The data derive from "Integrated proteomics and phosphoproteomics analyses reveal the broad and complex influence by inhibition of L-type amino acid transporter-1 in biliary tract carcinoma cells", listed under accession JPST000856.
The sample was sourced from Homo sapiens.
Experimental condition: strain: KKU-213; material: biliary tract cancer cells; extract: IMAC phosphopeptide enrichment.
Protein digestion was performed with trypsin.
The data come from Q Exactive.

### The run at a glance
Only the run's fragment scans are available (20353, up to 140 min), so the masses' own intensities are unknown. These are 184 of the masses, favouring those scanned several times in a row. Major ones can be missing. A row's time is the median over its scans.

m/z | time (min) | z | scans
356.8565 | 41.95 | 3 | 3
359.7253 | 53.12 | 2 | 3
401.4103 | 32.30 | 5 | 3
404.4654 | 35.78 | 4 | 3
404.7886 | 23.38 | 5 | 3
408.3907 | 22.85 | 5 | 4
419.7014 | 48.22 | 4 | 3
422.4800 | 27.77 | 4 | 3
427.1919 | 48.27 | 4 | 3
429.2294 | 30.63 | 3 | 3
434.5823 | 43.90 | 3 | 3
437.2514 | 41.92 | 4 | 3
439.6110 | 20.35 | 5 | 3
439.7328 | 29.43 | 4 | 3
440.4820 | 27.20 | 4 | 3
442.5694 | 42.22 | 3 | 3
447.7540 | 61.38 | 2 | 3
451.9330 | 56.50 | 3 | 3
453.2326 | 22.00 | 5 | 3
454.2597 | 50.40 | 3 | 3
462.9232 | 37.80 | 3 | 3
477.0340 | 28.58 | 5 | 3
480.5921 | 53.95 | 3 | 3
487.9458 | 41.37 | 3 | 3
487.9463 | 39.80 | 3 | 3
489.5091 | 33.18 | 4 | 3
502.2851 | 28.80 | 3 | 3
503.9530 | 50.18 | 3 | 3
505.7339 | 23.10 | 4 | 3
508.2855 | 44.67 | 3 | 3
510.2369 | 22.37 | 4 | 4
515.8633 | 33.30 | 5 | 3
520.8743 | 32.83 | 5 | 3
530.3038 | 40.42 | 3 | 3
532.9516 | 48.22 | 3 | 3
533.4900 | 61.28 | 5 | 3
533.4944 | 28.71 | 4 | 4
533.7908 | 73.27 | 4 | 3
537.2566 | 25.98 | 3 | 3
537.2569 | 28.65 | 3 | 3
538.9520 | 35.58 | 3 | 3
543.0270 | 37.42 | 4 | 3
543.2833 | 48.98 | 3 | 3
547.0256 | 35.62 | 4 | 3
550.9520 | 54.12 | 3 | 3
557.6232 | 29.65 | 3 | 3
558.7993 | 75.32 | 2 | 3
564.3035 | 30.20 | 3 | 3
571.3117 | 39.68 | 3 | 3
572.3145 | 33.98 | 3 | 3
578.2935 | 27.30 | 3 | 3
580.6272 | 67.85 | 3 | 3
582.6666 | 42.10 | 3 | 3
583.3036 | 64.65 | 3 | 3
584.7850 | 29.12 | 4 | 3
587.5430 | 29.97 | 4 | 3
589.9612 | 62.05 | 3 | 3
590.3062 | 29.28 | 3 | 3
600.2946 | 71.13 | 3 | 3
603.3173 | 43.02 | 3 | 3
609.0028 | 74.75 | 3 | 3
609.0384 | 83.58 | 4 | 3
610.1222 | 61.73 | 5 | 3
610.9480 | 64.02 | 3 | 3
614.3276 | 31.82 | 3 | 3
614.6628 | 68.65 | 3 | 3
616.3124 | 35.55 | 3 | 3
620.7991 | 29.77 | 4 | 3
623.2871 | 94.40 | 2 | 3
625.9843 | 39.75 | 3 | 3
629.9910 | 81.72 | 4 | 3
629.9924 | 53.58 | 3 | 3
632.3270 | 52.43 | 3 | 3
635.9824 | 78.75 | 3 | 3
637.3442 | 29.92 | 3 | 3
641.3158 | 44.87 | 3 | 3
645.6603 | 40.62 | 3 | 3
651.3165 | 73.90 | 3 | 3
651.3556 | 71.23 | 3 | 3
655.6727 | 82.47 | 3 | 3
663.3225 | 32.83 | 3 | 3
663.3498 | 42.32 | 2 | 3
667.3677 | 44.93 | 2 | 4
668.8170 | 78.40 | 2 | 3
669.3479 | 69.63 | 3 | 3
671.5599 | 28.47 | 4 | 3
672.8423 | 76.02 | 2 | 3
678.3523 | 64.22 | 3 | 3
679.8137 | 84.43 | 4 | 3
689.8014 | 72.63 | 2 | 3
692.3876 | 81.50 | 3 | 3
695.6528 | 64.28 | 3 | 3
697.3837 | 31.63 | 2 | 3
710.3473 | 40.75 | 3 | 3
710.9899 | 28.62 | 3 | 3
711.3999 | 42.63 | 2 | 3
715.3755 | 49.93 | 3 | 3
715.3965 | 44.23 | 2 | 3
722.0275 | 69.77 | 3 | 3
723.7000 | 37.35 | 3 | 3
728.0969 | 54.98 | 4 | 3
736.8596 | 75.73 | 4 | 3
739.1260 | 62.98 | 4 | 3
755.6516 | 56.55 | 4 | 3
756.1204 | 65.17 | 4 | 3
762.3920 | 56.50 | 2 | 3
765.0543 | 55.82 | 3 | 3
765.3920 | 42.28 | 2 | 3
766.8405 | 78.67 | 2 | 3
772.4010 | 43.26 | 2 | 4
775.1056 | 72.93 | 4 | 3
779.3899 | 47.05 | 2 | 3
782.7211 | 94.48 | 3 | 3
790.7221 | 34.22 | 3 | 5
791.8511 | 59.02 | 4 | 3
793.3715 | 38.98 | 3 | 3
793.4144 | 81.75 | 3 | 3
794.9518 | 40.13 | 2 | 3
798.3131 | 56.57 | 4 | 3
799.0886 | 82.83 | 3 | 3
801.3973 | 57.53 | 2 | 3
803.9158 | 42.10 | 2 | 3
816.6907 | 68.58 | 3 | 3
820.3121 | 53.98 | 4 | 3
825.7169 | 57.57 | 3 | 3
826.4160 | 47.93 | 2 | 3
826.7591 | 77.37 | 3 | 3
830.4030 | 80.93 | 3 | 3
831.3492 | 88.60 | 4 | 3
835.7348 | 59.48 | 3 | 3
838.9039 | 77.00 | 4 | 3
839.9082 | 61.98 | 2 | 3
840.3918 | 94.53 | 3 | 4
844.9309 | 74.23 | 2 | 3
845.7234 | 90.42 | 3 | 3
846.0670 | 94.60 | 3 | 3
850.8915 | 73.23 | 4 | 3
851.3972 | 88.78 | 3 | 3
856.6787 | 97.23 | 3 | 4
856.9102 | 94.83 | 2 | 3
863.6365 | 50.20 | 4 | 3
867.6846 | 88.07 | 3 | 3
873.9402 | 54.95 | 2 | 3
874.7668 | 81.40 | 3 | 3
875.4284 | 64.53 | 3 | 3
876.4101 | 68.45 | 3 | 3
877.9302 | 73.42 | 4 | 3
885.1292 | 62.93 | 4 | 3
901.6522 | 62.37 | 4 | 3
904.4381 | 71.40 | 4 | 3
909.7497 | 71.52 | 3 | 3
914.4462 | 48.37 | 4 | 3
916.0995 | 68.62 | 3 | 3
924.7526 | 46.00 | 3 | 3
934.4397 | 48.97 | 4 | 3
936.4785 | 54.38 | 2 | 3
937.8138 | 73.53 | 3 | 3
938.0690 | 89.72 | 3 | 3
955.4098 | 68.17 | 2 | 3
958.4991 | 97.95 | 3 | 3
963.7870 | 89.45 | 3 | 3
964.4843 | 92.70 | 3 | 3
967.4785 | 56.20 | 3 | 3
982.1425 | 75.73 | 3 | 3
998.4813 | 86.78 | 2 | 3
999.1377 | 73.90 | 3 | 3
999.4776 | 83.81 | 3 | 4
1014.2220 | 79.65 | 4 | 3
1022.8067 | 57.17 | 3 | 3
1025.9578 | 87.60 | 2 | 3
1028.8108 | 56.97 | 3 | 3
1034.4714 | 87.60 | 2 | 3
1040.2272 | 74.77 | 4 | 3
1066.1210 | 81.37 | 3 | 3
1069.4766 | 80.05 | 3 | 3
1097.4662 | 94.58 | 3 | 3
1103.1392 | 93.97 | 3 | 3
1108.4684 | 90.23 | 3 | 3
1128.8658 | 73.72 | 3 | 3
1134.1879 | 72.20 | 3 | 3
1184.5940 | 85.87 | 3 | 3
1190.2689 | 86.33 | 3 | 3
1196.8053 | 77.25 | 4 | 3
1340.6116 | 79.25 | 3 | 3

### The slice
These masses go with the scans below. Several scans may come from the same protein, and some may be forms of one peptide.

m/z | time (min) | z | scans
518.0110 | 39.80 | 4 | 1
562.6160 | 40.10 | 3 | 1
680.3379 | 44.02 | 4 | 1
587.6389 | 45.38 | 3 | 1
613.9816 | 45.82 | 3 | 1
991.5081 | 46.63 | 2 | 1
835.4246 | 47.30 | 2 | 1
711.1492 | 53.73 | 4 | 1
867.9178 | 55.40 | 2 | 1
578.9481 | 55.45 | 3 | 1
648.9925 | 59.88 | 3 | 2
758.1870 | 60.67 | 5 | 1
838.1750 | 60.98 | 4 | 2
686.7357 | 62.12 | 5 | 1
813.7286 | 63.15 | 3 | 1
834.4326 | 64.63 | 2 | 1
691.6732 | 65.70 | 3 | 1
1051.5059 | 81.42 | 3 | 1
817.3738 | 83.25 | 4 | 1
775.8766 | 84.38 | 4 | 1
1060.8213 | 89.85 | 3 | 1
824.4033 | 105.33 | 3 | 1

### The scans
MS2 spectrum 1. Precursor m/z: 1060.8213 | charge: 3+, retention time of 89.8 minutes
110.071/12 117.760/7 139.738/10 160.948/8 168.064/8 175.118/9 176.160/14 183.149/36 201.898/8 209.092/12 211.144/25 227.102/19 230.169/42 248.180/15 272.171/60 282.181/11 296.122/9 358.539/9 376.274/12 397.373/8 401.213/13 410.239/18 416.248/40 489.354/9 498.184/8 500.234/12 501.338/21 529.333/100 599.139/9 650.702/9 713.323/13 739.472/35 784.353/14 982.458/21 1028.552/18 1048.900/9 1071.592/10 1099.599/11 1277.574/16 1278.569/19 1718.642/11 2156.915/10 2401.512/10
Match: (+229.16)-WIPLSSDAQAPLAQPES(+79.97)PTAS(+79.97)AGDEPR
Confidence in the match: very likely, 90%
Not ruled out: -
Protein: OTU domain-containing protein 7B (OTUD7B, Q6GQQ9)
Peak labels: 175.118 (y1); 183.149 (int IP-CO); 209.092 (int PE-H2O); 211.144 (int IP); 227.102 (int PE); 230.169 (whole tag); 272.171 (y2); 282.181 (int APL); 401.213 (y3); 410.239 (int QAPL); 416.248 (b1); 500.234 (int PLSSD); 501.338 (a2); 529.333 (b2); 713.323 (y7-H3PO4); 739.472 (b4); 784.353 (y8-H3PO4); 982.458 (y10-H3PO4); 1028.552 (b7); 1099.599 (b8); 1277.574 (y25-H3PO4²⁺)

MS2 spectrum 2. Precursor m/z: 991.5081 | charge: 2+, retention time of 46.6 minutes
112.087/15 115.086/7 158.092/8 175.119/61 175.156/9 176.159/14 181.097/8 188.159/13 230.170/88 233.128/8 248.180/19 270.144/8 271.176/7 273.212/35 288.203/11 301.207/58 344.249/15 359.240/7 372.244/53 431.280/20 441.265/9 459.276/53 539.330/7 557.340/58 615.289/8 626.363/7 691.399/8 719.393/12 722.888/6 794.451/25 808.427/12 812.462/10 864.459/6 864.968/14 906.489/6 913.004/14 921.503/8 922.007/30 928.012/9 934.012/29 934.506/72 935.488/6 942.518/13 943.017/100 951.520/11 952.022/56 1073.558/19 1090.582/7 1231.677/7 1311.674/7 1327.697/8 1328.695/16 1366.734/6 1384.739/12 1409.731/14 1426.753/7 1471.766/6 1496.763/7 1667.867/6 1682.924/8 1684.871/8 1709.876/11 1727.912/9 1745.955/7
Match: (+229.16)-AASPYSQRPAS(+79.97)PTAIR
Confidence in the match: near certain, 99%
Not ruled out: -
Protein: Plakophilin-4 (PKP4, Q99569)
Peak labels: 112.087 (immonium R-NH3); 158.092 (y1-NH3); 175.119 (y1); 230.170 (whole tag); 270.144 (int PTA); 271.176 (y2-NH3); 273.212 (a1); 288.203 (y2); 301.207 (b1); 344.249 (a2); 359.240 (y3); 372.244 (b2); 431.280 (a3); 441.265 (b3-H2O); 459.276 (b3); 539.330 (y5-H2O); 557.340 (y5); 626.363 (y6-H3PO4); 691.399 (a5); 719.393 (b5); 794.451 (y8-H3PO4); 942.518 (prec-H3PO4²⁺); 1073.558 (b8-NH3); 1090.582 (b8); 1327.697 (b11-H3PO4); 1328.695 (y12-H3PO4)

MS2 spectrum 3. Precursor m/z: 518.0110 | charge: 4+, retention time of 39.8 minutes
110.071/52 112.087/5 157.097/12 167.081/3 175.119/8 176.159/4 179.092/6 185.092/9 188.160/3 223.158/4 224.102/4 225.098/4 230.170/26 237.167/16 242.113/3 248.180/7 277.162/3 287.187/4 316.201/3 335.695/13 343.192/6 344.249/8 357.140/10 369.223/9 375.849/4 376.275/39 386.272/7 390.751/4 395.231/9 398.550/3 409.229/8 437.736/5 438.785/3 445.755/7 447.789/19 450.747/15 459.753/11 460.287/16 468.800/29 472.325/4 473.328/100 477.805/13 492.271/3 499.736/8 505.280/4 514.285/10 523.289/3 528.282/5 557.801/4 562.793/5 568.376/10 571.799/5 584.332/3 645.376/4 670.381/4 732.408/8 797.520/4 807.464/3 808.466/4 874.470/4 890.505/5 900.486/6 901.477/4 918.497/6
Match: (+229.16)-RSQS(+79.97)FTHSPSGDPK(+229.16)
Confidence in the match: very likely, 85%
Not ruled out: (+229.16)-RS(+79.97)QSFTHSPSGDPK(+229.16) [long shot, 10%]
The doubt is over which residue is modified.
Protein: Centrosomal protein of 170 kDa protein B (CEP170B, Q9Y4F5)
Peak labels (first sequence): 110.071 (immonium H); 112.087 (immonium R-NH3); 157.097 (int SP-CO); 167.081 (int SP-H2O); 185.092 (int SP); 224.102 (int PSG-H2O); 225.098 (int HS); 230.170 (whole tag); 237.167 (y2²⁺); 242.113 (int PSG); 335.695 (b4-H3PO4²⁺); 357.140 (int PSGD); 376.275 (y1); 386.272 (b1); 409.229 (b5-H3PO4²⁺); 459.753 (b6-H3PO4²⁺); 473.328 (y2); 499.736 (b6-H2O²⁺); 528.282 (b7-H3PO4²⁺); 571.799 (b8-H3PO4²⁺); 584.332 (b3-NH3); 645.376 (y4); 670.381 (b4-H3PO4); 732.408 (y5); 918.497 (b6-H3PO4)

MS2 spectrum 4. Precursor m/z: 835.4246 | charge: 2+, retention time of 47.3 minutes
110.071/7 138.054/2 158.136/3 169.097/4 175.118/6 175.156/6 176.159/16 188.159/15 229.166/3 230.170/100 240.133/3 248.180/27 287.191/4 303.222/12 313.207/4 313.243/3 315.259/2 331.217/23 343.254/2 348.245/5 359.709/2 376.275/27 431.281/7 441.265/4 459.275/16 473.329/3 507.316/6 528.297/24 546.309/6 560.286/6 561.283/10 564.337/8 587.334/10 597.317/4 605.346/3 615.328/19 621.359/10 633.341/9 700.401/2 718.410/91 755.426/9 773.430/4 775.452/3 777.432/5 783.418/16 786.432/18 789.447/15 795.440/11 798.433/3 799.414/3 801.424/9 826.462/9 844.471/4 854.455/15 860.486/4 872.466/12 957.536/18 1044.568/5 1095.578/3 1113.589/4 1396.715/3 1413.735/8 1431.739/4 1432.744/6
Match: (+229.16)-TQSS(+79.97)PAAPGGMK(+229.16)
Confidence in the match: toss-up, 60%
Not ruled out: (+229.16)-TQS(+79.97)SPAAPGGMK(+229.16) [long shot, 35%]
The doubt is over which residue is modified.
Protein: Histone deacetylase 5 (HDAC5, Q9UQL6)
Peak labels (first sequence): 169.097 (int PA); 230.170 (whole tag); 240.133 (int PAA); 303.222 (a1); 331.217 (b1); 376.275 (y1); 431.281 (a2); 441.265 (b2-H2O); 459.275 (b2); 507.316 (y2); 528.297 (b3-H2O); 546.309 (b3); 564.337 (y3); 615.328 (b4-H3PO4); 621.359 (y4); 718.410 (y5); 783.418 (b6-H3PO4); 786.432 (prec-H3PO4²⁺); 789.447 (y6); 854.455 (b7-H3PO4); 860.486 (y7); 957.536 (y8); 1113.589 (y10-H3PO4)

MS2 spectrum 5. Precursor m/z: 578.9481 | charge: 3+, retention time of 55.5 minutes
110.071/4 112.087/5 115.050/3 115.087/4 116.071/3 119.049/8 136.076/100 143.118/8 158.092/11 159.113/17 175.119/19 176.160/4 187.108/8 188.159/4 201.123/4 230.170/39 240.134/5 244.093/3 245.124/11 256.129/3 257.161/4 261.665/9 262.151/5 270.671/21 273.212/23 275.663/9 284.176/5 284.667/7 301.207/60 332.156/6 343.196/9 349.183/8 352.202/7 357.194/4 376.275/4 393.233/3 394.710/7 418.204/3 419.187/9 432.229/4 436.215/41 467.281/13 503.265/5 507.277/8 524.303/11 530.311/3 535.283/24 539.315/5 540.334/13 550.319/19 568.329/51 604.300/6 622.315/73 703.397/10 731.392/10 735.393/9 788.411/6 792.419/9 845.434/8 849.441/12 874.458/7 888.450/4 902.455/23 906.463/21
Match: (+229.16)-APS(+79.97)TYGGGLSVSSSR
Confidence in the match: very likely, 85%
Not ruled out: (+229.16)-APST(+79.97)YGGGLSVSSSR [long shot, 15%]
The doubt is over which residue is modified.
Protein: Keratin, type I cytoskeletal 14 (KRT14, P02533) (or a close relative), a common contaminant
Peak labels (first sequence): 112.087 (immonium R-NH3); 115.050 (int GG); 136.076 (immonium Y); 158.092 (y1-NH3); 159.113 (int SV-CO); 175.119 (y1); 187.108 (int SV); 201.123 (int LS); 230.170 (whole tag); 245.124 (y2-NH3); 262.151 (y2); 273.212 (a1); 301.207 (b1); 332.156 (y3-NH3); 349.183 (y3); 418.204 (y4-H2O); 419.187 (y4-NH3); 436.215 (y4); 467.281 (b3-H3PO4); 535.283 (y5); 568.329 (b4-H3PO4); 604.300 (y6-H2O); 622.315 (y6); 731.392 (b5-H3PO4); 735.393 (y7); 788.411 (b6-H3PO4); 792.419 (y8); 845.434 (b7-H3PO4); 849.441 (y9); 888.450 (y10-H2O); 902.455 (b8-H3PO4); 906.463 (y10)

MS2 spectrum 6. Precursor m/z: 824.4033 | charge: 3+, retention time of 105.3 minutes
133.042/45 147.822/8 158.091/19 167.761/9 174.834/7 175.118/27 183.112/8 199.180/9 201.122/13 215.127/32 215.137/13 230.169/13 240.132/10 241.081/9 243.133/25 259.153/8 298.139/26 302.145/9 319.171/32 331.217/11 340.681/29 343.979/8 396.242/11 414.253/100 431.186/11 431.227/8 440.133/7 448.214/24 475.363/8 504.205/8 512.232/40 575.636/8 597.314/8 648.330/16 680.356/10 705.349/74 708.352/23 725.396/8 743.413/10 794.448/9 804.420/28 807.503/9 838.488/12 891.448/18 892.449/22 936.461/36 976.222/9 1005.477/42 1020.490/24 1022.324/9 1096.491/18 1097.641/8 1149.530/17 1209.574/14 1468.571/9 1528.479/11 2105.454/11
Match: (+229.16)-TT(+79.97)PVDLC(+57.02)LLEESVGSLEGSR
Confidence in the match: near certain, 98%
Not ruled out: -
Protein: Protein mono-ADP-ribosyltransferase PARP4 (PARP4, Q9UKK3)
Peak labels: 133.042 (immonium C(cam)); 158.091 (y1-NH3); 175.118 (y1); 183.112 (int SL-H2O); 201.122 (int SL); 215.137 (int LE-CO); 230.169 (whole tag); 243.133 (int LE); 302.145 (y3-NH3); 319.171 (y3); 331.217 (b1); 414.253 (b2-H3PO4); 431.186 (y4-NH3); 448.214 (y4); 512.232 (b2); 648.330 (y6); 680.356 (a4); 705.349 (y7); 708.352 (b4); 725.396 (b5-H3PO4); 804.420 (y8); 838.488 (b6-H3PO4); 891.448 (y9); 936.461 (b6); 1020.490 (y10); 1096.491 (b7); 1149.530 (y11); 1209.574 (b8)

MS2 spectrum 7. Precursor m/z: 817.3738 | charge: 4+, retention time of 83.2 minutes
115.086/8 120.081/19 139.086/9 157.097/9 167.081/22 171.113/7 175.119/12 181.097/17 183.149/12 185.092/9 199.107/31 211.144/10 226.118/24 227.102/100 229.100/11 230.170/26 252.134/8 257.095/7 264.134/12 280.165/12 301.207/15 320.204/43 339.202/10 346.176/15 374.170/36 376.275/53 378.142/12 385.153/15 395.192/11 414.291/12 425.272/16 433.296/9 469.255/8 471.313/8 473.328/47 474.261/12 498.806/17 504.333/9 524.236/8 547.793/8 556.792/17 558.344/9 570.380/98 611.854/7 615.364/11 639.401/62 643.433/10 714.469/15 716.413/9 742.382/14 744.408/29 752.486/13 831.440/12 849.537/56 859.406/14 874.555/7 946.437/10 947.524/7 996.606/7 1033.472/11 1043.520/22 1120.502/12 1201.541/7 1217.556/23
Match: (+229.16)-AIGSGESET(+79.97)PPSTPTAQEPSSSGGFEFFR
Confidence in the match: likely, 80%
Not ruled out: (+229.16)-AIGSGESETPPST(+79.97)PTAQEPSSSGGFEFFR [long shot, 10%]
The doubt is over which residue is modified.
Protein: Guanine nucleotide exchange factor subunit RIC1 (RIC1, Q4ADV7)
Peak labels (first sequence): 120.081 (immonium F); 175.119 (y1); 230.170 (whole tag); 301.207 (b1); 414.291 (b2); 469.255 (y3); 471.313 (b3); 558.344 (b4); 615.364 (b5); 716.413 (a6); 744.408 (b6); 831.440 (b7); 859.406 (y7); 946.437 (y8); 1033.472 (y9); 1043.520 (b9-H3PO4); 1120.502 (y10); 1217.556 (y11)

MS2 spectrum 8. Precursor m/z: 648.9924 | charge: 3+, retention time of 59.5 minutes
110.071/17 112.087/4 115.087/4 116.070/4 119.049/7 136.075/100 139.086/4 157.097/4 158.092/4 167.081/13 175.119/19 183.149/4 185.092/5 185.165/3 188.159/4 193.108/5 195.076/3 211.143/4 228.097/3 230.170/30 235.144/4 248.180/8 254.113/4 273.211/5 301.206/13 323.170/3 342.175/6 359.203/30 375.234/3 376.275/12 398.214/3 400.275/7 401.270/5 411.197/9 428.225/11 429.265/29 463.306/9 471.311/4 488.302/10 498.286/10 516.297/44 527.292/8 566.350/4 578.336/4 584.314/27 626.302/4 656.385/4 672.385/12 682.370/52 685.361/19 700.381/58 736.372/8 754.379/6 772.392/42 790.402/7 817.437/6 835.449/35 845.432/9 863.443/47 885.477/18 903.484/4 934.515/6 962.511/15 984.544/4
Match: (+229.16)-AQSPSYVISTGVS(+79.97)PSR
Confidence in the match: near certain, 99%
Not ruled out: -
Protein: Plakophilin-4 (PKP4, Q99569)
Peak labels: 112.087 (immonium R-NH3); 136.075 (immonium Y); 157.097 (int GV); 158.092 (y1-NH3); 167.081 (int SP-H2O); 175.119 (y1); 185.092 (int SP); 230.170 (whole tag); 273.211 (a1); 301.206 (b1); 342.175 (y3-NH3); 359.203 (y3); 401.270 (a2); 428.225 (y4-H3PO4); 429.265 (b2); 488.302 (a3); 498.286 (b3-H2O); 516.297 (b3); 527.292 (y5-H3PO4); 584.314 (y6-H3PO4); 672.385 (a5); 682.370 (b5-H2O); 685.361 (y7-H3PO4); 700.381 (b5); 772.392 (y8-H3PO4); 835.449 (a6); 845.432 (b6-H2O); 863.443 (b6); 885.477 (y9-H3PO4); 934.515 (a7); 962.511 (b7); 984.544 (y10-H3PO4)

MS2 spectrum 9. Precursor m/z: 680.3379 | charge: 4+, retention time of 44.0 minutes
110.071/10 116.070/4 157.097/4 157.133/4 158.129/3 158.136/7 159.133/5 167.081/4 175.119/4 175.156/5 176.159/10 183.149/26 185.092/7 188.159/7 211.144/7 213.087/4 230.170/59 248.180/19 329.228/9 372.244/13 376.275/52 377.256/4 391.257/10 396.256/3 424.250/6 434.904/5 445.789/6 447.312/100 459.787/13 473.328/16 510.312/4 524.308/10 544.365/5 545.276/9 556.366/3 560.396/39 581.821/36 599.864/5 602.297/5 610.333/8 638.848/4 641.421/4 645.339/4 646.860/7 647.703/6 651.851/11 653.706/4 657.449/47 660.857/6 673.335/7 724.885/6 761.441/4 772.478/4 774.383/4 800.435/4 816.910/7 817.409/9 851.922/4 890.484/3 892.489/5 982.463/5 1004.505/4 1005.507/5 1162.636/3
Match: (+229.16)-GHK(+229.16)HEDGTQS(+79.97)DSEDPLAK(+229.16)
Confidence in the match: likely, 80%
Not ruled out: (+229.16)-GHK(+229.16)HEDGTQSDS(+79.97)EDPLAK(+229.16) [long shot, 10%]; (+229.16)-GHK(+229.16)HEDGT(+79.97)QSDSEDPLAK(+229.16) [long shot, 10%]
The doubt is over which residue is modified.
Protein: Centrosomal protein of 170 kDa protein B (CEP170B, Q9Y4F5)
Peak labels (first sequence): 110.071 (immonium H); 183.149 (int PL-CO); 185.092 (int DP-CO); 211.144 (int PL); 213.087 (int DP); 230.170 (whole tag); 329.228 (y4²⁺); 376.275 (y1); 391.257 (b3²⁺); 396.256 (a2); 424.250 (b2); 447.312 (y2); 459.787 (b4²⁺); 524.308 (b5²⁺); 560.396 (y3); 581.821 (b6²⁺); 610.333 (b7²⁺); 651.851 (b8-H2O²⁺); 657.449 (y4); 660.857 (b8²⁺); 724.885 (b9²⁺); 772.478 (y5); 816.910 (b11-H3PO4²⁺); 817.409 (b11-H3PO4²⁺ isotope); 982.463 (b14-H3PO4²⁺); 1162.636 (b6)

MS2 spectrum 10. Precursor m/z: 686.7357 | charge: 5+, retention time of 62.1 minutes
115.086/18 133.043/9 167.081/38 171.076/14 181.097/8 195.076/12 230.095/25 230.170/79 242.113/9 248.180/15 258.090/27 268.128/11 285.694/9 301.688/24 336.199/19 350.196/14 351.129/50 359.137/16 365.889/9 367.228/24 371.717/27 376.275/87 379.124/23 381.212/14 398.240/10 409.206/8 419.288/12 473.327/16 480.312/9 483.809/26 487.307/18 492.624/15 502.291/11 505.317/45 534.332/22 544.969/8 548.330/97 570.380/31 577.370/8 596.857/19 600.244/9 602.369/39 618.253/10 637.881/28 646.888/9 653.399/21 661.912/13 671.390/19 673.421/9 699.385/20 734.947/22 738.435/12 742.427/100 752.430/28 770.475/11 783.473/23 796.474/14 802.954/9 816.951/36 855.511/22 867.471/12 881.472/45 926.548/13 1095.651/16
Match: (+229.16)-HIK(+229.16)EEPLS(+79.97)EEEPC(+57.02)TSTAIAS(+79.97)PEK(+229.16)
Confidence in the match: near certain, 99%
Not ruled out: -
Protein: Nucleolar protein 58 (NOP58, Q9Y2X3)
Peak labels: 133.043 (immonium C(cam)); 230.095 (int PC(+57.02)-CO); 230.170 (whole tag); 258.090 (int PC(+57.02)); 301.688 (y3²⁺); 336.199 (y4-H3PO4²⁺); 359.137 (int PC(+57.02)T); 365.889 (b5³⁺); 367.228 (b1); 371.717 (y5-H3PO4²⁺); 376.275 (y1); 398.240 (b6³⁺); 419.288 (b3²⁺); 480.312 (b2); 483.809 (b4²⁺); 487.307 (y2-H2O); 505.317 (y2); 548.330 (b5²⁺); 596.857 (b6²⁺); 602.369 (y3); 618.253 (int PC(+57.02)TSTA); 653.399 (b7²⁺); 671.390 (y4-H3PO4); 742.427 (y5-H3PO4); 752.430 (b9-H3PO4²⁺); 816.951 (b10-H3PO4²⁺); 855.511 (y6-H3PO4); 881.472 (b11-H3PO4²⁺); 926.548 (y7-H3PO4); 1095.651 (b5)

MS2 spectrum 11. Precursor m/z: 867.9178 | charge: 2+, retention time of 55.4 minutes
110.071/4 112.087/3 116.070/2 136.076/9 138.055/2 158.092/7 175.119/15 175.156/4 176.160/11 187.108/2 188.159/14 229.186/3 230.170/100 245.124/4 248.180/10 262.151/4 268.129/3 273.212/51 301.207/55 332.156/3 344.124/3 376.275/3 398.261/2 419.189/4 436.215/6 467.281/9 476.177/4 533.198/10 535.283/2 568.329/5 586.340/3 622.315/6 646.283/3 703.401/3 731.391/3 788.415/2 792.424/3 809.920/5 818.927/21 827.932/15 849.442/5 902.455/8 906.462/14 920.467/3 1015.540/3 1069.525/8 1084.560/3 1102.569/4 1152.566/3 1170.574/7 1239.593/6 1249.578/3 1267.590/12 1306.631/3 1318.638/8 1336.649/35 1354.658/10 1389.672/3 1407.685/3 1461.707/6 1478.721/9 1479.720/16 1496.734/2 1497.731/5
The same neutral mass as scan 5, at another charge and at about the same time. Recurring here: scan 5's y1, y2, y4, y5, y6, y8, y9 and y10.
Match: (+229.16)-APS(+79.97)TYGGGLSVSSSR
Confidence in the match: near certain, 98%
Not ruled out: -
Protein: Keratin, type I cytoskeletal 14 (KRT14, P02533) (or a close relative), a common contaminant
Peak labels: 112.087 (immonium R-NH3); 136.076 (immonium Y); 158.092 (y1-NH3); 175.119 (y1); 187.108 (int SV); 230.170 (whole tag); 245.124 (y2-NH3); 262.151 (y2); 273.212 (a1); 301.207 (b1); 332.156 (y3-NH3); 398.261 (b2); 419.189 (y4-NH3); 436.215 (y4); 467.281 (b3-H3PO4); 535.283 (y5); 568.329 (b4-H3PO4); 622.315 (y6); 731.391 (b5-H3PO4); 788.415 (b6-H3PO4); 792.424 (y8); 818.927 (prec-H3PO4²⁺); 849.442 (y9); 902.455 (b8-H3PO4); 906.462 (y10); 1015.540 (b9-H3PO4); 1069.525 (y11); 1102.569 (b10-H3PO4); 1152.566 (y12-H2O); 1170.574 (y12); 1239.593 (y13-H3PO4); 1336.649 (y14-H3PO4)

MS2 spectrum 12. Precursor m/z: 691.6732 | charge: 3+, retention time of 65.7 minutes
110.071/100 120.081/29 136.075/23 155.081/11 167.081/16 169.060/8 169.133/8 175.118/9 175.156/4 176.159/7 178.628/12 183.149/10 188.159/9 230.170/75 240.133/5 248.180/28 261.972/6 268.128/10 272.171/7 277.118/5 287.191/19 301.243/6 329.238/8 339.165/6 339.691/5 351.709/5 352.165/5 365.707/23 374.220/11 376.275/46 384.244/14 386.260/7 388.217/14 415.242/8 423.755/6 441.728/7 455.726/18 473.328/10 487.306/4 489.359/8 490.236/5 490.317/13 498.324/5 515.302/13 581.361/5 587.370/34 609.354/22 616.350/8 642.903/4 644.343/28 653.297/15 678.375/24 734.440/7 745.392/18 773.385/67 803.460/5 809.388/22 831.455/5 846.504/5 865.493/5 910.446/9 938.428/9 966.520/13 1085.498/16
Match: (+229.16)-VGEEEHVYS(+79.97)FPNK(+229.16)
Confidence in the match: near certain, 98%
Not ruled out: -
Protein: Paxillin (PXN, P49023)
Peak labels: 110.071 (immonium H); 120.081 (immonium F); 136.075 (immonium Y); 230.170 (whole tag); 301.243 (a1); 329.238 (b1); 376.275 (y1); 386.260 (b2); 455.726 (b6²⁺); 487.306 (a3); 490.317 (y2); 515.302 (b3); 587.370 (y3); 616.350 (a4); 644.343 (b4); 734.440 (y4); 745.392 (a5); 773.385 (b5); 803.460 (y5-H3PO4); 910.446 (b6); 966.520 (y6-H3PO4)

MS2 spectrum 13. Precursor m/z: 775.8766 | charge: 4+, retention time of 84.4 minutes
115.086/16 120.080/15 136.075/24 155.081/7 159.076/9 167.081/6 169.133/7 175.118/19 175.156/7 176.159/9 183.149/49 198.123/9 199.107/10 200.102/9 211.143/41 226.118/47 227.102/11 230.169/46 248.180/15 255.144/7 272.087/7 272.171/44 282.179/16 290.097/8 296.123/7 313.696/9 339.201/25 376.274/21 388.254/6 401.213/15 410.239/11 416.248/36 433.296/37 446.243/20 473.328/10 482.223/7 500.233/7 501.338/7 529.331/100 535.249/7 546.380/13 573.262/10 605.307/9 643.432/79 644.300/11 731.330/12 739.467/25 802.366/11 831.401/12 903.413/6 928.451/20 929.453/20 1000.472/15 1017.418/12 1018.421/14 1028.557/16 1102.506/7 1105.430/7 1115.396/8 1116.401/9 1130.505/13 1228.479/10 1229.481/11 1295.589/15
Compared with scan 1, the neutral mass is about 79.96 Da lighter. The peaks in common include that scan's b1, b2, b4, b7, y1, y2 and y3.
Match: (+229.16)-WIPLSSDAQAPLAQPES(+79.97)PTASAGDEPR
Confidence in the match: near certain, 99%
Not ruled out: -
Protein: OTU domain-containing protein 7B (OTUD7B, Q6GQQ9)
Peak labels: 175.118 (y1); 230.169 (whole tag); 255.144 (y2-NH3); 272.087 (int SSD-H2O); 272.171 (y2); 282.179 (int APL); 290.097 (int SSD); 388.254 (a1); 401.213 (y3); 410.239 (int QAPL); 416.248 (b1); 500.233 (int PLSSD); 501.338 (a2); 529.331 (b2); 535.249 (y11-H3PO4²⁺); 573.262 (y5); 644.300 (y6); 731.330 (y7); 739.467 (b4); 802.366 (y8); 903.413 (y9); 1000.472 (y10); 1028.557 (b7); 1295.589 (y13-H3PO4)

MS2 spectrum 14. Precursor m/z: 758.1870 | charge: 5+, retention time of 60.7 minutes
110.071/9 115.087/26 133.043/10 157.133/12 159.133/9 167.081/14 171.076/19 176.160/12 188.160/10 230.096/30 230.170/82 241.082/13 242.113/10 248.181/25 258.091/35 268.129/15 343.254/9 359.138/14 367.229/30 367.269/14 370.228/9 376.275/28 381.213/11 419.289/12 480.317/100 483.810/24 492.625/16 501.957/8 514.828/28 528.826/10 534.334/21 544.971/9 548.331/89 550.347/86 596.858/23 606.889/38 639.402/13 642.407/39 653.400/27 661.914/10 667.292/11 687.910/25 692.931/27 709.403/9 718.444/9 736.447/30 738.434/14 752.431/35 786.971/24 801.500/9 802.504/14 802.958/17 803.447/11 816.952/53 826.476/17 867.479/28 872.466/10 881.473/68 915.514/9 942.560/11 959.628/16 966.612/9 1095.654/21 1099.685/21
Relative to scan 10, this peptide measures about 357.26 Da heavier. Recurring here: that scan's b2, b3²⁺, b4²⁺, b5, b5²⁺, b6²⁺, b7²⁺ and y1. Shifted by that mass: scan 10's y3 to 959.628 (y4 here).
Match: (+229.16)-HIK(+229.16)EEPLS(+79.97)EEEPC(+57.02)TSTAIAS(+79.97)PEK(+229.16)K(+229.16)
Confidence in the match: near certain, 99%
Not ruled out: -
Protein: Nucleolar protein 58 (NOP58, Q9Y2X3)
Peak labels: 110.071 (immonium H); 133.043 (immonium C(cam)); 230.096 (int PC(+57.02)-CO); 230.170 (whole tag); 258.091 (int PC(+57.02)); 359.138 (int PC(+57.02)T); 367.229 (b1); 367.269 (y2²⁺); 376.275 (y1); 419.289 (b3²⁺); 480.317 (b2); 483.810 (b4²⁺); 514.828 (y5-H3PO4²⁺); 548.331 (b5²⁺); 550.347 (y6-H3PO4²⁺); 596.858 (b6²⁺); 606.889 (y7-H3PO4²⁺); 642.407 (y8-H3PO4²⁺); 653.400 (b7²⁺); 687.910 (b8-H3PO4²⁺); 692.931 (y9-H3PO4²⁺); 736.447 (y10-H3PO4²⁺); 752.431 (b9-H3PO4²⁺); 786.971 (y11-H3PO4²⁺); 816.952 (b10-H3PO4²⁺); 881.473 (b11-H3PO4²⁺); 915.514 (y13-H3PO4²⁺); 959.628 (y4); 966.612 (b4); 1095.654 (b5); 1099.685 (y6-H3PO4)

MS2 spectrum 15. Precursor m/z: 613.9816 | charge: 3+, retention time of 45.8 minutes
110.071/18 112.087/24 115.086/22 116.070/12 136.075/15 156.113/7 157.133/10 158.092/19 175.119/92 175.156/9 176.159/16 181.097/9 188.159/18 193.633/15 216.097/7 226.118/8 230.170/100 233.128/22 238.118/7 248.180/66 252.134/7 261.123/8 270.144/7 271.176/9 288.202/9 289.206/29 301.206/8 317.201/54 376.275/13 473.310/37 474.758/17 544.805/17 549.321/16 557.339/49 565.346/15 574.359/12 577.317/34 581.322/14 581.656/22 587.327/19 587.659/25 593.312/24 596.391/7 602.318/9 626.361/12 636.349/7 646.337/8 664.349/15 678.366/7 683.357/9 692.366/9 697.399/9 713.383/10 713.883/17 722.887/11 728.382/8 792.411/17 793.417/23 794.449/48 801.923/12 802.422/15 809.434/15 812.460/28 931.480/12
Compared with scan 2, this peptide measures about 142.08 Da lighter. Recurring here: scan 2's y1, y2 and y5. Shifted by that mass: scan 2's b3 to 317.201 (b1 here), b5 to 577.317 (b3 here).
Match: (+229.16)-SPYSQRPAS(+79.97)PTAIR
Confidence in the match: near certain, 99%
Not ruled out: -
Protein: Plakophilin-4 (PKP4, Q99569)
Peak labels: 112.087 (immonium R-NH3); 136.075 (immonium Y); 158.092 (y1-NH3); 175.119 (y1); 216.097 (int SQ); 230.170 (whole tag); 233.128 (int PY-CO); 252.134 (int PTA-H2O); 261.123 (int PY); 270.144 (int PTA); 271.176 (y2-NH3); 288.202 (y2); 289.206 (a1); 317.201 (b1); 474.758 (b6²⁺); 549.321 (a3); 557.339 (y5); 577.317 (b3); 581.322 (prec-H3PO4³⁺); 581.656 (prec-H3PO4³⁺ isotope); 593.312 (b9-H3PO4²⁺); 626.361 (y6-H3PO4); 636.349 (a4); 646.337 (b4-H2O); 664.349 (b4); 692.366 (b11-H3PO4²⁺); 697.399 (y7-H3PO4); 713.383 (y13-H3PO4²⁺); 713.883 (y13-H3PO4²⁺ isotope); 792.411 (b5); 794.449 (y8-H3PO4); 931.480 (b6-NH3)

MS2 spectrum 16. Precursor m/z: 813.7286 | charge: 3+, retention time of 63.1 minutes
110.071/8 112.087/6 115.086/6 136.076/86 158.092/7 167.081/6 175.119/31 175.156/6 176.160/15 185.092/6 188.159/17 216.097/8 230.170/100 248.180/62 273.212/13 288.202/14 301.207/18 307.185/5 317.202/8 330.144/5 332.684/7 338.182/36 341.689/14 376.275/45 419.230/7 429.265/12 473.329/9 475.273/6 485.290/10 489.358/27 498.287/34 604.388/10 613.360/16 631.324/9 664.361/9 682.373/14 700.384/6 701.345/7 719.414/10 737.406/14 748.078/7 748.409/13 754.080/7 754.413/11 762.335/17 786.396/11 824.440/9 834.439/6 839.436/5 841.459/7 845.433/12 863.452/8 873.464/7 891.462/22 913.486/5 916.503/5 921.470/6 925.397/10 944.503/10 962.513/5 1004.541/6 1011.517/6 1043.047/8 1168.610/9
Match: (+229.16)-AQS(+79.97)PSYVISTGVS(+79.97)PSRGSLR as its M+1 isotope
Confidence in the match: long shot, 25%
Not ruled out: (+229.16)-AQS(+79.97)PSYVISTGVSPSRGS(+79.97)LR as its M+1 isotope [long shot, 20%]; (+229.16)-AQS(+79.97)PSYVISTGVSPS(+79.97)RGSLR as its M+1 isotope [long shot, 15%]; (+229.16)-AQSPSYVIS(+79.97)TGVS(+79.97)PSRGSLR as its M+1 isotope [long shot, 5%]
The doubt is over which residue is modified.
Protein: Plakophilin-4 (PKP4, Q99569), if the peptide is right
Peak labels (first sequence): 112.087 (immonium R-NH3); 136.076 (immonium Y); 158.092 (y1-NH3); 175.119 (y1); 230.170 (whole tag); 273.212 (a1); 288.202 (y2); 301.207 (b1); 429.265 (b2); 498.287 (b3-H3PO4); 682.373 (b5-H3PO4); 762.335 (b5-H2O); 824.440 (y16-H3PO4²⁺); 841.459 (y8-H3PO4); 845.433 (b6-H3PO4); 925.397 (b6-H2O); 944.503 (b7-H3PO4)

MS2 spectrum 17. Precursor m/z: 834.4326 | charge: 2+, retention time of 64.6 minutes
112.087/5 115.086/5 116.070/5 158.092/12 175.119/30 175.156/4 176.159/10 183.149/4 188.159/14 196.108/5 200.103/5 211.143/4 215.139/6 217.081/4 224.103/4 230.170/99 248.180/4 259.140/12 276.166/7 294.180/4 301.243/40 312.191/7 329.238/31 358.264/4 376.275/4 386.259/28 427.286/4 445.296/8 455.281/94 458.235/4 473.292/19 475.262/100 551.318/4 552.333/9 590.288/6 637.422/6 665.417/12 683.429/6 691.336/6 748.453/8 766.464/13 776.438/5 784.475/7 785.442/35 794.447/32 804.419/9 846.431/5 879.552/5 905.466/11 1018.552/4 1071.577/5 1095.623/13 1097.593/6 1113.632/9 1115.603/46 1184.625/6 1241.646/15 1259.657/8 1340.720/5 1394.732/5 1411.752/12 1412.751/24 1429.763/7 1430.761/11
Match: (+229.16)-VGS(+79.97)PLTLTDAQTR
Confidence in the match: near certain, 99%
Not ruled out: -
Protein: Plakophilin-4 (PKP4, Q99569)
Peak labels: 112.087 (immonium R-NH3); 158.092 (y1-NH3); 175.119 (y1); 183.149 (int PL-CO); 200.103 (int AQ); 211.143 (int PL); 215.139 (int LT); 217.081 (int TD); 230.170 (whole tag); 259.140 (y2-NH3); 276.166 (y2); 294.180 (int PLT-H2O); 301.243 (a1); 312.191 (int PLT); 329.238 (b1); 358.264 (a2); 386.259 (b2); 455.281 (b3-H3PO4); 458.235 (y4-NH3); 475.262 (y4); 552.333 (b4-H3PO4); 590.288 (y5); 665.417 (b5-H3PO4); 691.336 (y6); 766.464 (b6-H3PO4); 785.442 (prec-H3PO4²⁺); 804.419 (y7); 846.431 (b6-H2O); 879.552 (b7-H3PO4); 905.466 (y8); 1018.552 (y9); 1095.623 (b9-H3PO4); 1097.593 (y10-H2O); 1115.603 (y10); 1184.625 (y11-H3PO4); 1241.646 (y12-H3PO4)

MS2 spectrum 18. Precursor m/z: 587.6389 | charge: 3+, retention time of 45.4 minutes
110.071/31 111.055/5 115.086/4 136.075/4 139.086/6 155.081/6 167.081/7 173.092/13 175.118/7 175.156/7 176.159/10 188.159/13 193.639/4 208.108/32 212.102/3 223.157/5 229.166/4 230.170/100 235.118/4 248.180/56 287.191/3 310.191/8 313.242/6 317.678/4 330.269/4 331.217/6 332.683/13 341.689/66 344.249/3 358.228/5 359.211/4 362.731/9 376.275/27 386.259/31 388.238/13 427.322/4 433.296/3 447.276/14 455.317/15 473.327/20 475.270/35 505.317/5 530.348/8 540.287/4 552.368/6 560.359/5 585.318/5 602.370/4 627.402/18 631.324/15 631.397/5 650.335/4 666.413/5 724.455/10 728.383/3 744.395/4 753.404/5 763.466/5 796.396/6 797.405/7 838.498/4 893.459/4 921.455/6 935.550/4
Match: (+229.16)-TGSSS(+79.97)PPGGPPK(+229.16)PG
Confidence in the match: likely, 75%
Not ruled out: (+229.16)-TGSS(+79.97)SPPGGPPK(+229.16)PG [long shot, 20%]
The doubt is over which residue is modified.
Protein: Paxillin (PXN, P49023)
Peak labels (first sequence): 155.081 (y2-H2O); 173.092 (y2); 212.102 (int PGG); 230.170 (whole tag); 331.217 (b1); 362.731 (y5²⁺); 388.238 (b2); 447.276 (a3); 475.270 (b3); 530.348 (y3); 552.368 (int PPK(+229.16)); 627.402 (y4); 631.324 (b5-H3PO4); 724.455 (y5); 728.383 (b6-H3PO4); 763.466 (int PGGPPK(+229.16)); 838.498 (y7); 935.550 (y8)

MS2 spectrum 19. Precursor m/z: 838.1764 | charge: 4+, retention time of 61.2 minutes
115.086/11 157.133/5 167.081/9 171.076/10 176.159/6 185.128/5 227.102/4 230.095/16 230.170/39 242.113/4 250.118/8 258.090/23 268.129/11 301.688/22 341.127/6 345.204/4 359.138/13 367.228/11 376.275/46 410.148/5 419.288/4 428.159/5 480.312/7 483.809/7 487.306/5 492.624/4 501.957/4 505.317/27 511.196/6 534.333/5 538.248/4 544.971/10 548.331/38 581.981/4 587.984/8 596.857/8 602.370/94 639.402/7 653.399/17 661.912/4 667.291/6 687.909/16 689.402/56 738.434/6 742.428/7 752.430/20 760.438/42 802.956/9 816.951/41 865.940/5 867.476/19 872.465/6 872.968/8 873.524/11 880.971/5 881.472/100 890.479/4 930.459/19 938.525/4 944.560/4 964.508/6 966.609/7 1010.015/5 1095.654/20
Compared with scan 10, the neutral mass is about 79.97 Da lighter. Shared peaks include scan 10's b5, b5²⁺, b6²⁺, b7²⁺, y1, y2, y3 and y3²⁺.
Match: (+229.16)-HIK(+229.16)EEPLS(+79.97)EEEPC(+57.02)TSTAIASPEK(+229.16)
Confidence in the match: near certain, 99%
Not ruled out: -
Protein: Nucleolar protein 58 (NOP58, Q9Y2X3)
Peak labels: 157.133 (int AI-CO); 185.128 (int AI); 227.102 (int EP); 230.095 (int PC(+57.02)-CO); 230.170 (whole tag); 258.090 (int PC(+57.02)); 301.688 (y3²⁺); 341.127 (int PC(+57.02)T-H2O); 345.204 (y4²⁺); 359.138 (int PC(+57.02)T); 367.228 (b1); 376.275 (y1); 419.288 (b3²⁺); 480.312 (b2); 483.809 (b4²⁺); 487.306 (y2-H2O); 505.317 (y2); 548.331 (b5²⁺); 596.857 (b6²⁺); 602.370 (y3); 653.399 (b7²⁺); 687.909 (b8-H3PO4²⁺); 689.402 (y4); 742.428 (y5-H2O); 752.430 (b9-H3PO4²⁺); 760.438 (y5); 816.951 (b10-H3PO4²⁺); 865.940 (b10²⁺); 873.524 (y6); 881.472 (b11-H3PO4²⁺); 930.459 (b11²⁺); 944.560 (y7); 966.609 (b4); 1010.015 (b13-H3PO4²⁺); 1095.654 (b5)

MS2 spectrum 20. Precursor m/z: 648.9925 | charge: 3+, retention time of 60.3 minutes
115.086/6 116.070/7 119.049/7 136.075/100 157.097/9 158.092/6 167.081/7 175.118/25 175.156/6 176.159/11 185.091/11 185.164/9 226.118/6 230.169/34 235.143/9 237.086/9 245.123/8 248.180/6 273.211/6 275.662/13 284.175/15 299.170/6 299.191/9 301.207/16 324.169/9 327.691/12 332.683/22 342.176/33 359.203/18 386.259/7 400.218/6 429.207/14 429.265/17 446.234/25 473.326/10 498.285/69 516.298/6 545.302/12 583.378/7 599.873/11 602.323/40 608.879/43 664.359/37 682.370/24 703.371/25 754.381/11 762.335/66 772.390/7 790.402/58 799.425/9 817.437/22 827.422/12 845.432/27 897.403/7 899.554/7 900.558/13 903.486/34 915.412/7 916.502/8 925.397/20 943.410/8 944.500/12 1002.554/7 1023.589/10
The same precursor as scan 8. A modification may sit on another residue here, which would move the fragments between the two sites. Recurring here: that scan's b1, b2, y1 and y3.
Match: (+229.16)-AQS(+79.97)PSYVISTGVSPSR
Confidence in the match: near certain, 98%
Not ruled out: -
Protein: Plakophilin-4 (PKP4, Q99569)
Peak labels: 136.075 (immonium Y); 157.097 (int GV); 158.092 (y1-NH3); 167.081 (int PS-H2O); 175.118 (y1); 185.091 (int PS); 230.169 (whole tag); 245.123 (y2-NH3); 273.211 (a1); 301.207 (b1); 342.176 (y3-NH3); 359.203 (y3); 429.207 (y4-NH3); 429.265 (b2); 446.234 (y4); 498.285 (b3-H3PO4); 545.302 (y5); 602.323 (y6); 682.370 (b5-H3PO4); 703.371 (y7); 762.335 (b5-H2O); 772.390 (y8-H2O); 790.402 (y8); 845.432 (b6-H3PO4); 903.486 (y9); 915.412 (a6); 925.397 (b6-H2O); 943.410 (b6); 944.500 (b7-H3PO4); 1002.554 (y10)

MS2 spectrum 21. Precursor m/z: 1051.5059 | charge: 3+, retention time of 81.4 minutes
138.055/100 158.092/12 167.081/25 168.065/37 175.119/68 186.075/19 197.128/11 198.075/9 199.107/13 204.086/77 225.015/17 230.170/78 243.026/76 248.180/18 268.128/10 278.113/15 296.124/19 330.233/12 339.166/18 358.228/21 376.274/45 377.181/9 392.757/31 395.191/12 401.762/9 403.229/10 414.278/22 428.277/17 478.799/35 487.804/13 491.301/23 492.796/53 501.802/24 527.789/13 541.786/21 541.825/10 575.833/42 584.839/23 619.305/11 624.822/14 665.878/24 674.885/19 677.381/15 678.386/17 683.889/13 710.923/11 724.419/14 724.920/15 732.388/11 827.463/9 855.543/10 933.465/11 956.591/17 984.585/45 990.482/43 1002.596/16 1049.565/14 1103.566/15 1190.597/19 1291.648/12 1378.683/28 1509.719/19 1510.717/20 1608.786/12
Match: (+229.16)-QK(+229.16)S(+79.97)AEPS(+79.97)PTVMSTSLGSNLSELDR
Confidence in the match: likely, 75%
Not ruled out: (+229.16)-QK(+229.16)S(+79.97)AEPSPT(+79.97)VMSTSLGSNLSELDR [long shot, 20%]
The doubt is over which residue is modified.
Protein: Paxillin (PXN, P49023)
Peak labels (first sequence): 158.092 (y1-NH3); 175.119 (y1); 230.170 (whole tag); 330.233 (a1); 358.228 (b1); 392.757 (b3-H3PO4²⁺); 403.229 (y3); 428.277 (b4-H3PO4²⁺); 492.796 (b5-H3PO4²⁺); 541.786 (b5²⁺); 619.305 (y5); 624.822 (b7-H3PO4²⁺); 732.388 (y6); 855.543 (b4-H3PO4); 933.465 (y8); 984.585 (b5-H3PO4); 990.482 (y9); 1103.566 (y10); 1190.597 (y11); 1291.648 (y12); 1378.683 (y13); 1509.719 (y14); 1510.717 (y14 isotope); 1608.786 (y15)

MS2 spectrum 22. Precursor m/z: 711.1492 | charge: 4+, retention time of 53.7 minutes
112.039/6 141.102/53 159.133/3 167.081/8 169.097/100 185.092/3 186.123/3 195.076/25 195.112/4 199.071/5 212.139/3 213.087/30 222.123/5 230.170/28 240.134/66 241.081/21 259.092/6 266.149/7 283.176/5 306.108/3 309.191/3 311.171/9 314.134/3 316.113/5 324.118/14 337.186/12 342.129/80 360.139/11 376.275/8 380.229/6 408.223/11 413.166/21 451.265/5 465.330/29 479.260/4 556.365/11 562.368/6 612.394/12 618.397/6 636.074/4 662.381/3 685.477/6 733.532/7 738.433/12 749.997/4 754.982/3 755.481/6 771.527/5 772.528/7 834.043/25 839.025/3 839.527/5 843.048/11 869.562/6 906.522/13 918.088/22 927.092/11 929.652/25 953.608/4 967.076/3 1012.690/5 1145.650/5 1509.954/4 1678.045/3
Match: (+42.01)-SETAPAAPAAPAPAEK(+229.16)T(+79.97)PVK(+229.16)K(+229.16)
Confidence in the match: near certain, 99%
Not ruled out: -
Protein: Histone H1.4 (H1-4, P10412)
Peak labels: 230.170 (whole tag); 240.134 (int APA); 241.081 (b2-H2O); 259.092 (b2); 266.149 (int PAP); 311.171 (int APAA); 337.186 (int PAAP); 342.129 (b3-H2O); 360.139 (b3); 376.275 (y1); 408.223 (int PAAPA); 413.166 (b4-H2O); 465.330 (y4²⁺); 479.260 (int PAAPAA); 685.477 (y6-H3PO4²⁺); 733.532 (y2); 749.997 (y7-H3PO4²⁺); 834.043 (y9-H3PO4²⁺); 869.562 (y10-H3PO4²⁺); 918.088 (y11-H3PO4²⁺); 929.652 (y4); 953.608 (y12-H3PO4²⁺); 967.076 (y11²⁺); 1012.690 (y5-H3PO4)

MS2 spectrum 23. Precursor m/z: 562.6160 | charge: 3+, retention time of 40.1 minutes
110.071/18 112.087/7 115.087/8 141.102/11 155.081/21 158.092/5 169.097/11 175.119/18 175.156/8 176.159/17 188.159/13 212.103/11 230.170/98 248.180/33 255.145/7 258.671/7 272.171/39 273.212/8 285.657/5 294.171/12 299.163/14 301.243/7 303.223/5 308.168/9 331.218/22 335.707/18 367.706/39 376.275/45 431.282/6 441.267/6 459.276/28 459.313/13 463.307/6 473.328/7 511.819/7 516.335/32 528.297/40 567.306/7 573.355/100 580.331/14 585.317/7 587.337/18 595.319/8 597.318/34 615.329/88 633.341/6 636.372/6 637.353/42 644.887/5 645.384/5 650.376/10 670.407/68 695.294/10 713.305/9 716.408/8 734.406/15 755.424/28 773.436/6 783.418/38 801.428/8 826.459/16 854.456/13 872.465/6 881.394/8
Match: (+229.16)-TQS(+79.97)SPAAPGGM(+15.99)K(+229.16)
Confidence in the match: likely, 75%
Not ruled out: (+229.16)-TQSS(+79.97)PAAPGGM(+15.99)K(+229.16) [long shot, 25%]
The doubt is over which residue is modified.
Protein: Histone deacetylase 5 (HDAC5, Q9UQL6)
Peak labels (first sequence): 212.103 (int PGG); 230.170 (whole tag); 303.223 (a1); 331.218 (b1); 335.707 (y5-CH4SO²⁺); 367.706 (y5²⁺); 376.275 (y1); 431.282 (a2); 441.267 (b2-H2O); 459.276 (b2); 459.313 (y2-CH4SO); 516.335 (y3-CH4SO); 528.297 (b3-H3PO4); 573.355 (y4-CH4SO); 580.331 (y3); 615.329 (b4-H3PO4); 637.353 (y4); 670.407 (y5-CH4SO); 695.294 (b4-H2O); 713.305 (b4); 734.406 (y5); 783.418 (b6-H3PO4); 854.456 (b7-H3PO4); 881.394 (b6)

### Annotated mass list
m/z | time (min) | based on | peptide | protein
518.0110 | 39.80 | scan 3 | (+229.16)-RSQS(+79.97)FTHSPSGDPK(+229.16) (site uncertain) | CEP170B
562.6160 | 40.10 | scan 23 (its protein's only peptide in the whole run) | (+229.16)-TQS(+79.97)SPAAPGGM(+15.99)K(+229.16) (site uncertain) | HDAC5 (rests on one peptide)
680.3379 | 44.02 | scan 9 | (+229.16)-GHK(+229.16)HEDGTQS(+79.97)DSEDPLAK(+229.16) (site uncertain) | CEP170B
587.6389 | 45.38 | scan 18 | (+229.16)-TGSSS(+79.97)PPGGPPK(+229.16)PG (site uncertain) | PXN
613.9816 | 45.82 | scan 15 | (+229.16)-SPYSQRPAS(+79.97)PTAIR | PKP4
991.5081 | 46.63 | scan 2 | (+229.16)-AASPYSQRPAS(+79.97)PTAIR | PKP4
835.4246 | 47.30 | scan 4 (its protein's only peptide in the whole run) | (+229.16)-TQSS(+79.97)PAAPGGMK(+229.16) (site uncertain) | HDAC5 (rests on one peptide)
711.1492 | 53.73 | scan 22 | (+42.01)-SETAPAAPAAPAPAEK(+229.16)T(+79.97)PVK(+229.16)K(+229.16) | H1-4
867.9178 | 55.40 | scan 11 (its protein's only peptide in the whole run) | (+229.16)-APS(+79.97)TYGGGLSVSSSR | KRT14 (or a close relative), a contaminant (rests on one peptide)
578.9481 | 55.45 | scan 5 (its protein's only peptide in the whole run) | (+229.16)-APS(+79.97)TYGGGLSVSSSR (site uncertain) | KRT14 (or a close relative), a contaminant (rests on one peptide)
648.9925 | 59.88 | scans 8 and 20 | (+229.16)-AQSPSYVISTGVS(+79.97)PSR | PKP4
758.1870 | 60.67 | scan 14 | (+229.16)-HIK(+229.16)EEPLS(+79.97)EEEPC(+57.02)TSTAIAS(+79.97)PEK(+229.16)K(+229.16) | NOP58
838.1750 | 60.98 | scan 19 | (+229.16)-HIK(+229.16)EEPLS(+79.97)EEEPC(+57.02)TSTAIASPEK(+229.16) | NOP58
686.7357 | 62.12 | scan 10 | (+229.16)-HIK(+229.16)EEPLS(+79.97)EEEPC(+57.02)TSTAIAS(+79.97)PEK(+229.16) | NOP58
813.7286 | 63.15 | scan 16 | (+229.16)-AQS(+79.97)PSYVISTGVS(+79.97)PSRGSLR as its M+1 isotope (only a guess) | PKP4, if the peptide is right
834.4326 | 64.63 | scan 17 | (+229.16)-VGS(+79.97)PLTLTDAQTR | PKP4
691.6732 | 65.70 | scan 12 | (+229.16)-VGEEEHVYS(+79.97)FPNK(+229.16) | PXN
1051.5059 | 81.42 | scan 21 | (+229.16)-QK(+229.16)S(+79.97)AEPS(+79.97)PTVMSTSLGSNLSELDR (site uncertain) | PXN
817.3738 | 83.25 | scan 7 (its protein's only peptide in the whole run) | (+229.16)-AIGSGESET(+79.97)PPSTPTAQEPSSSGGFEFFR (site uncertain) | RIC1 (rests on one peptide)
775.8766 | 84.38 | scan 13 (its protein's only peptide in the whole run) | (+229.16)-WIPLSSDAQAPLAQPES(+79.97)PTASAGDEPR | OTUD7B (rests on one peptide)
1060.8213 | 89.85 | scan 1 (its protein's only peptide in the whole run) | (+229.16)-WIPLSSDAQAPLAQPES(+79.97)PTAS(+79.97)AGDEPR | OTUD7B (rests on one peptide)
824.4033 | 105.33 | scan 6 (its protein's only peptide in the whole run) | (+229.16)-TT(+79.97)PVDLC(+57.02)LLEESVGSLEGSR | PARP4 (rests on one peptide)

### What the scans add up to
- Scans 2, 8, 15, 17 and 20: 4 peptides of Plakophilin-4 (PKP4, Q99569). These scans cover residues 219-234, 271-286 and 312-324 of its 1192 residues. Scan 16 may belong here too.
- Scans 3 and 9: 2 peptides of Centrosomal protein of 170 kDa protein B (CEP170B, Q9Y4F5). These scans cover residues 351-368 and 418-431 of its 1589 residues.
- Scans 10, 14 and 19: 2 peptides of Nucleolar protein 58 (NOP58, Q9Y2X3). These scans cover residues 495-518 of its 529 residues.
- Scans 12, 18 and 21: 3 peptides of Paxillin (PXN, P49023). These scans cover residues 111-147 and 318-331 of its 591 residues.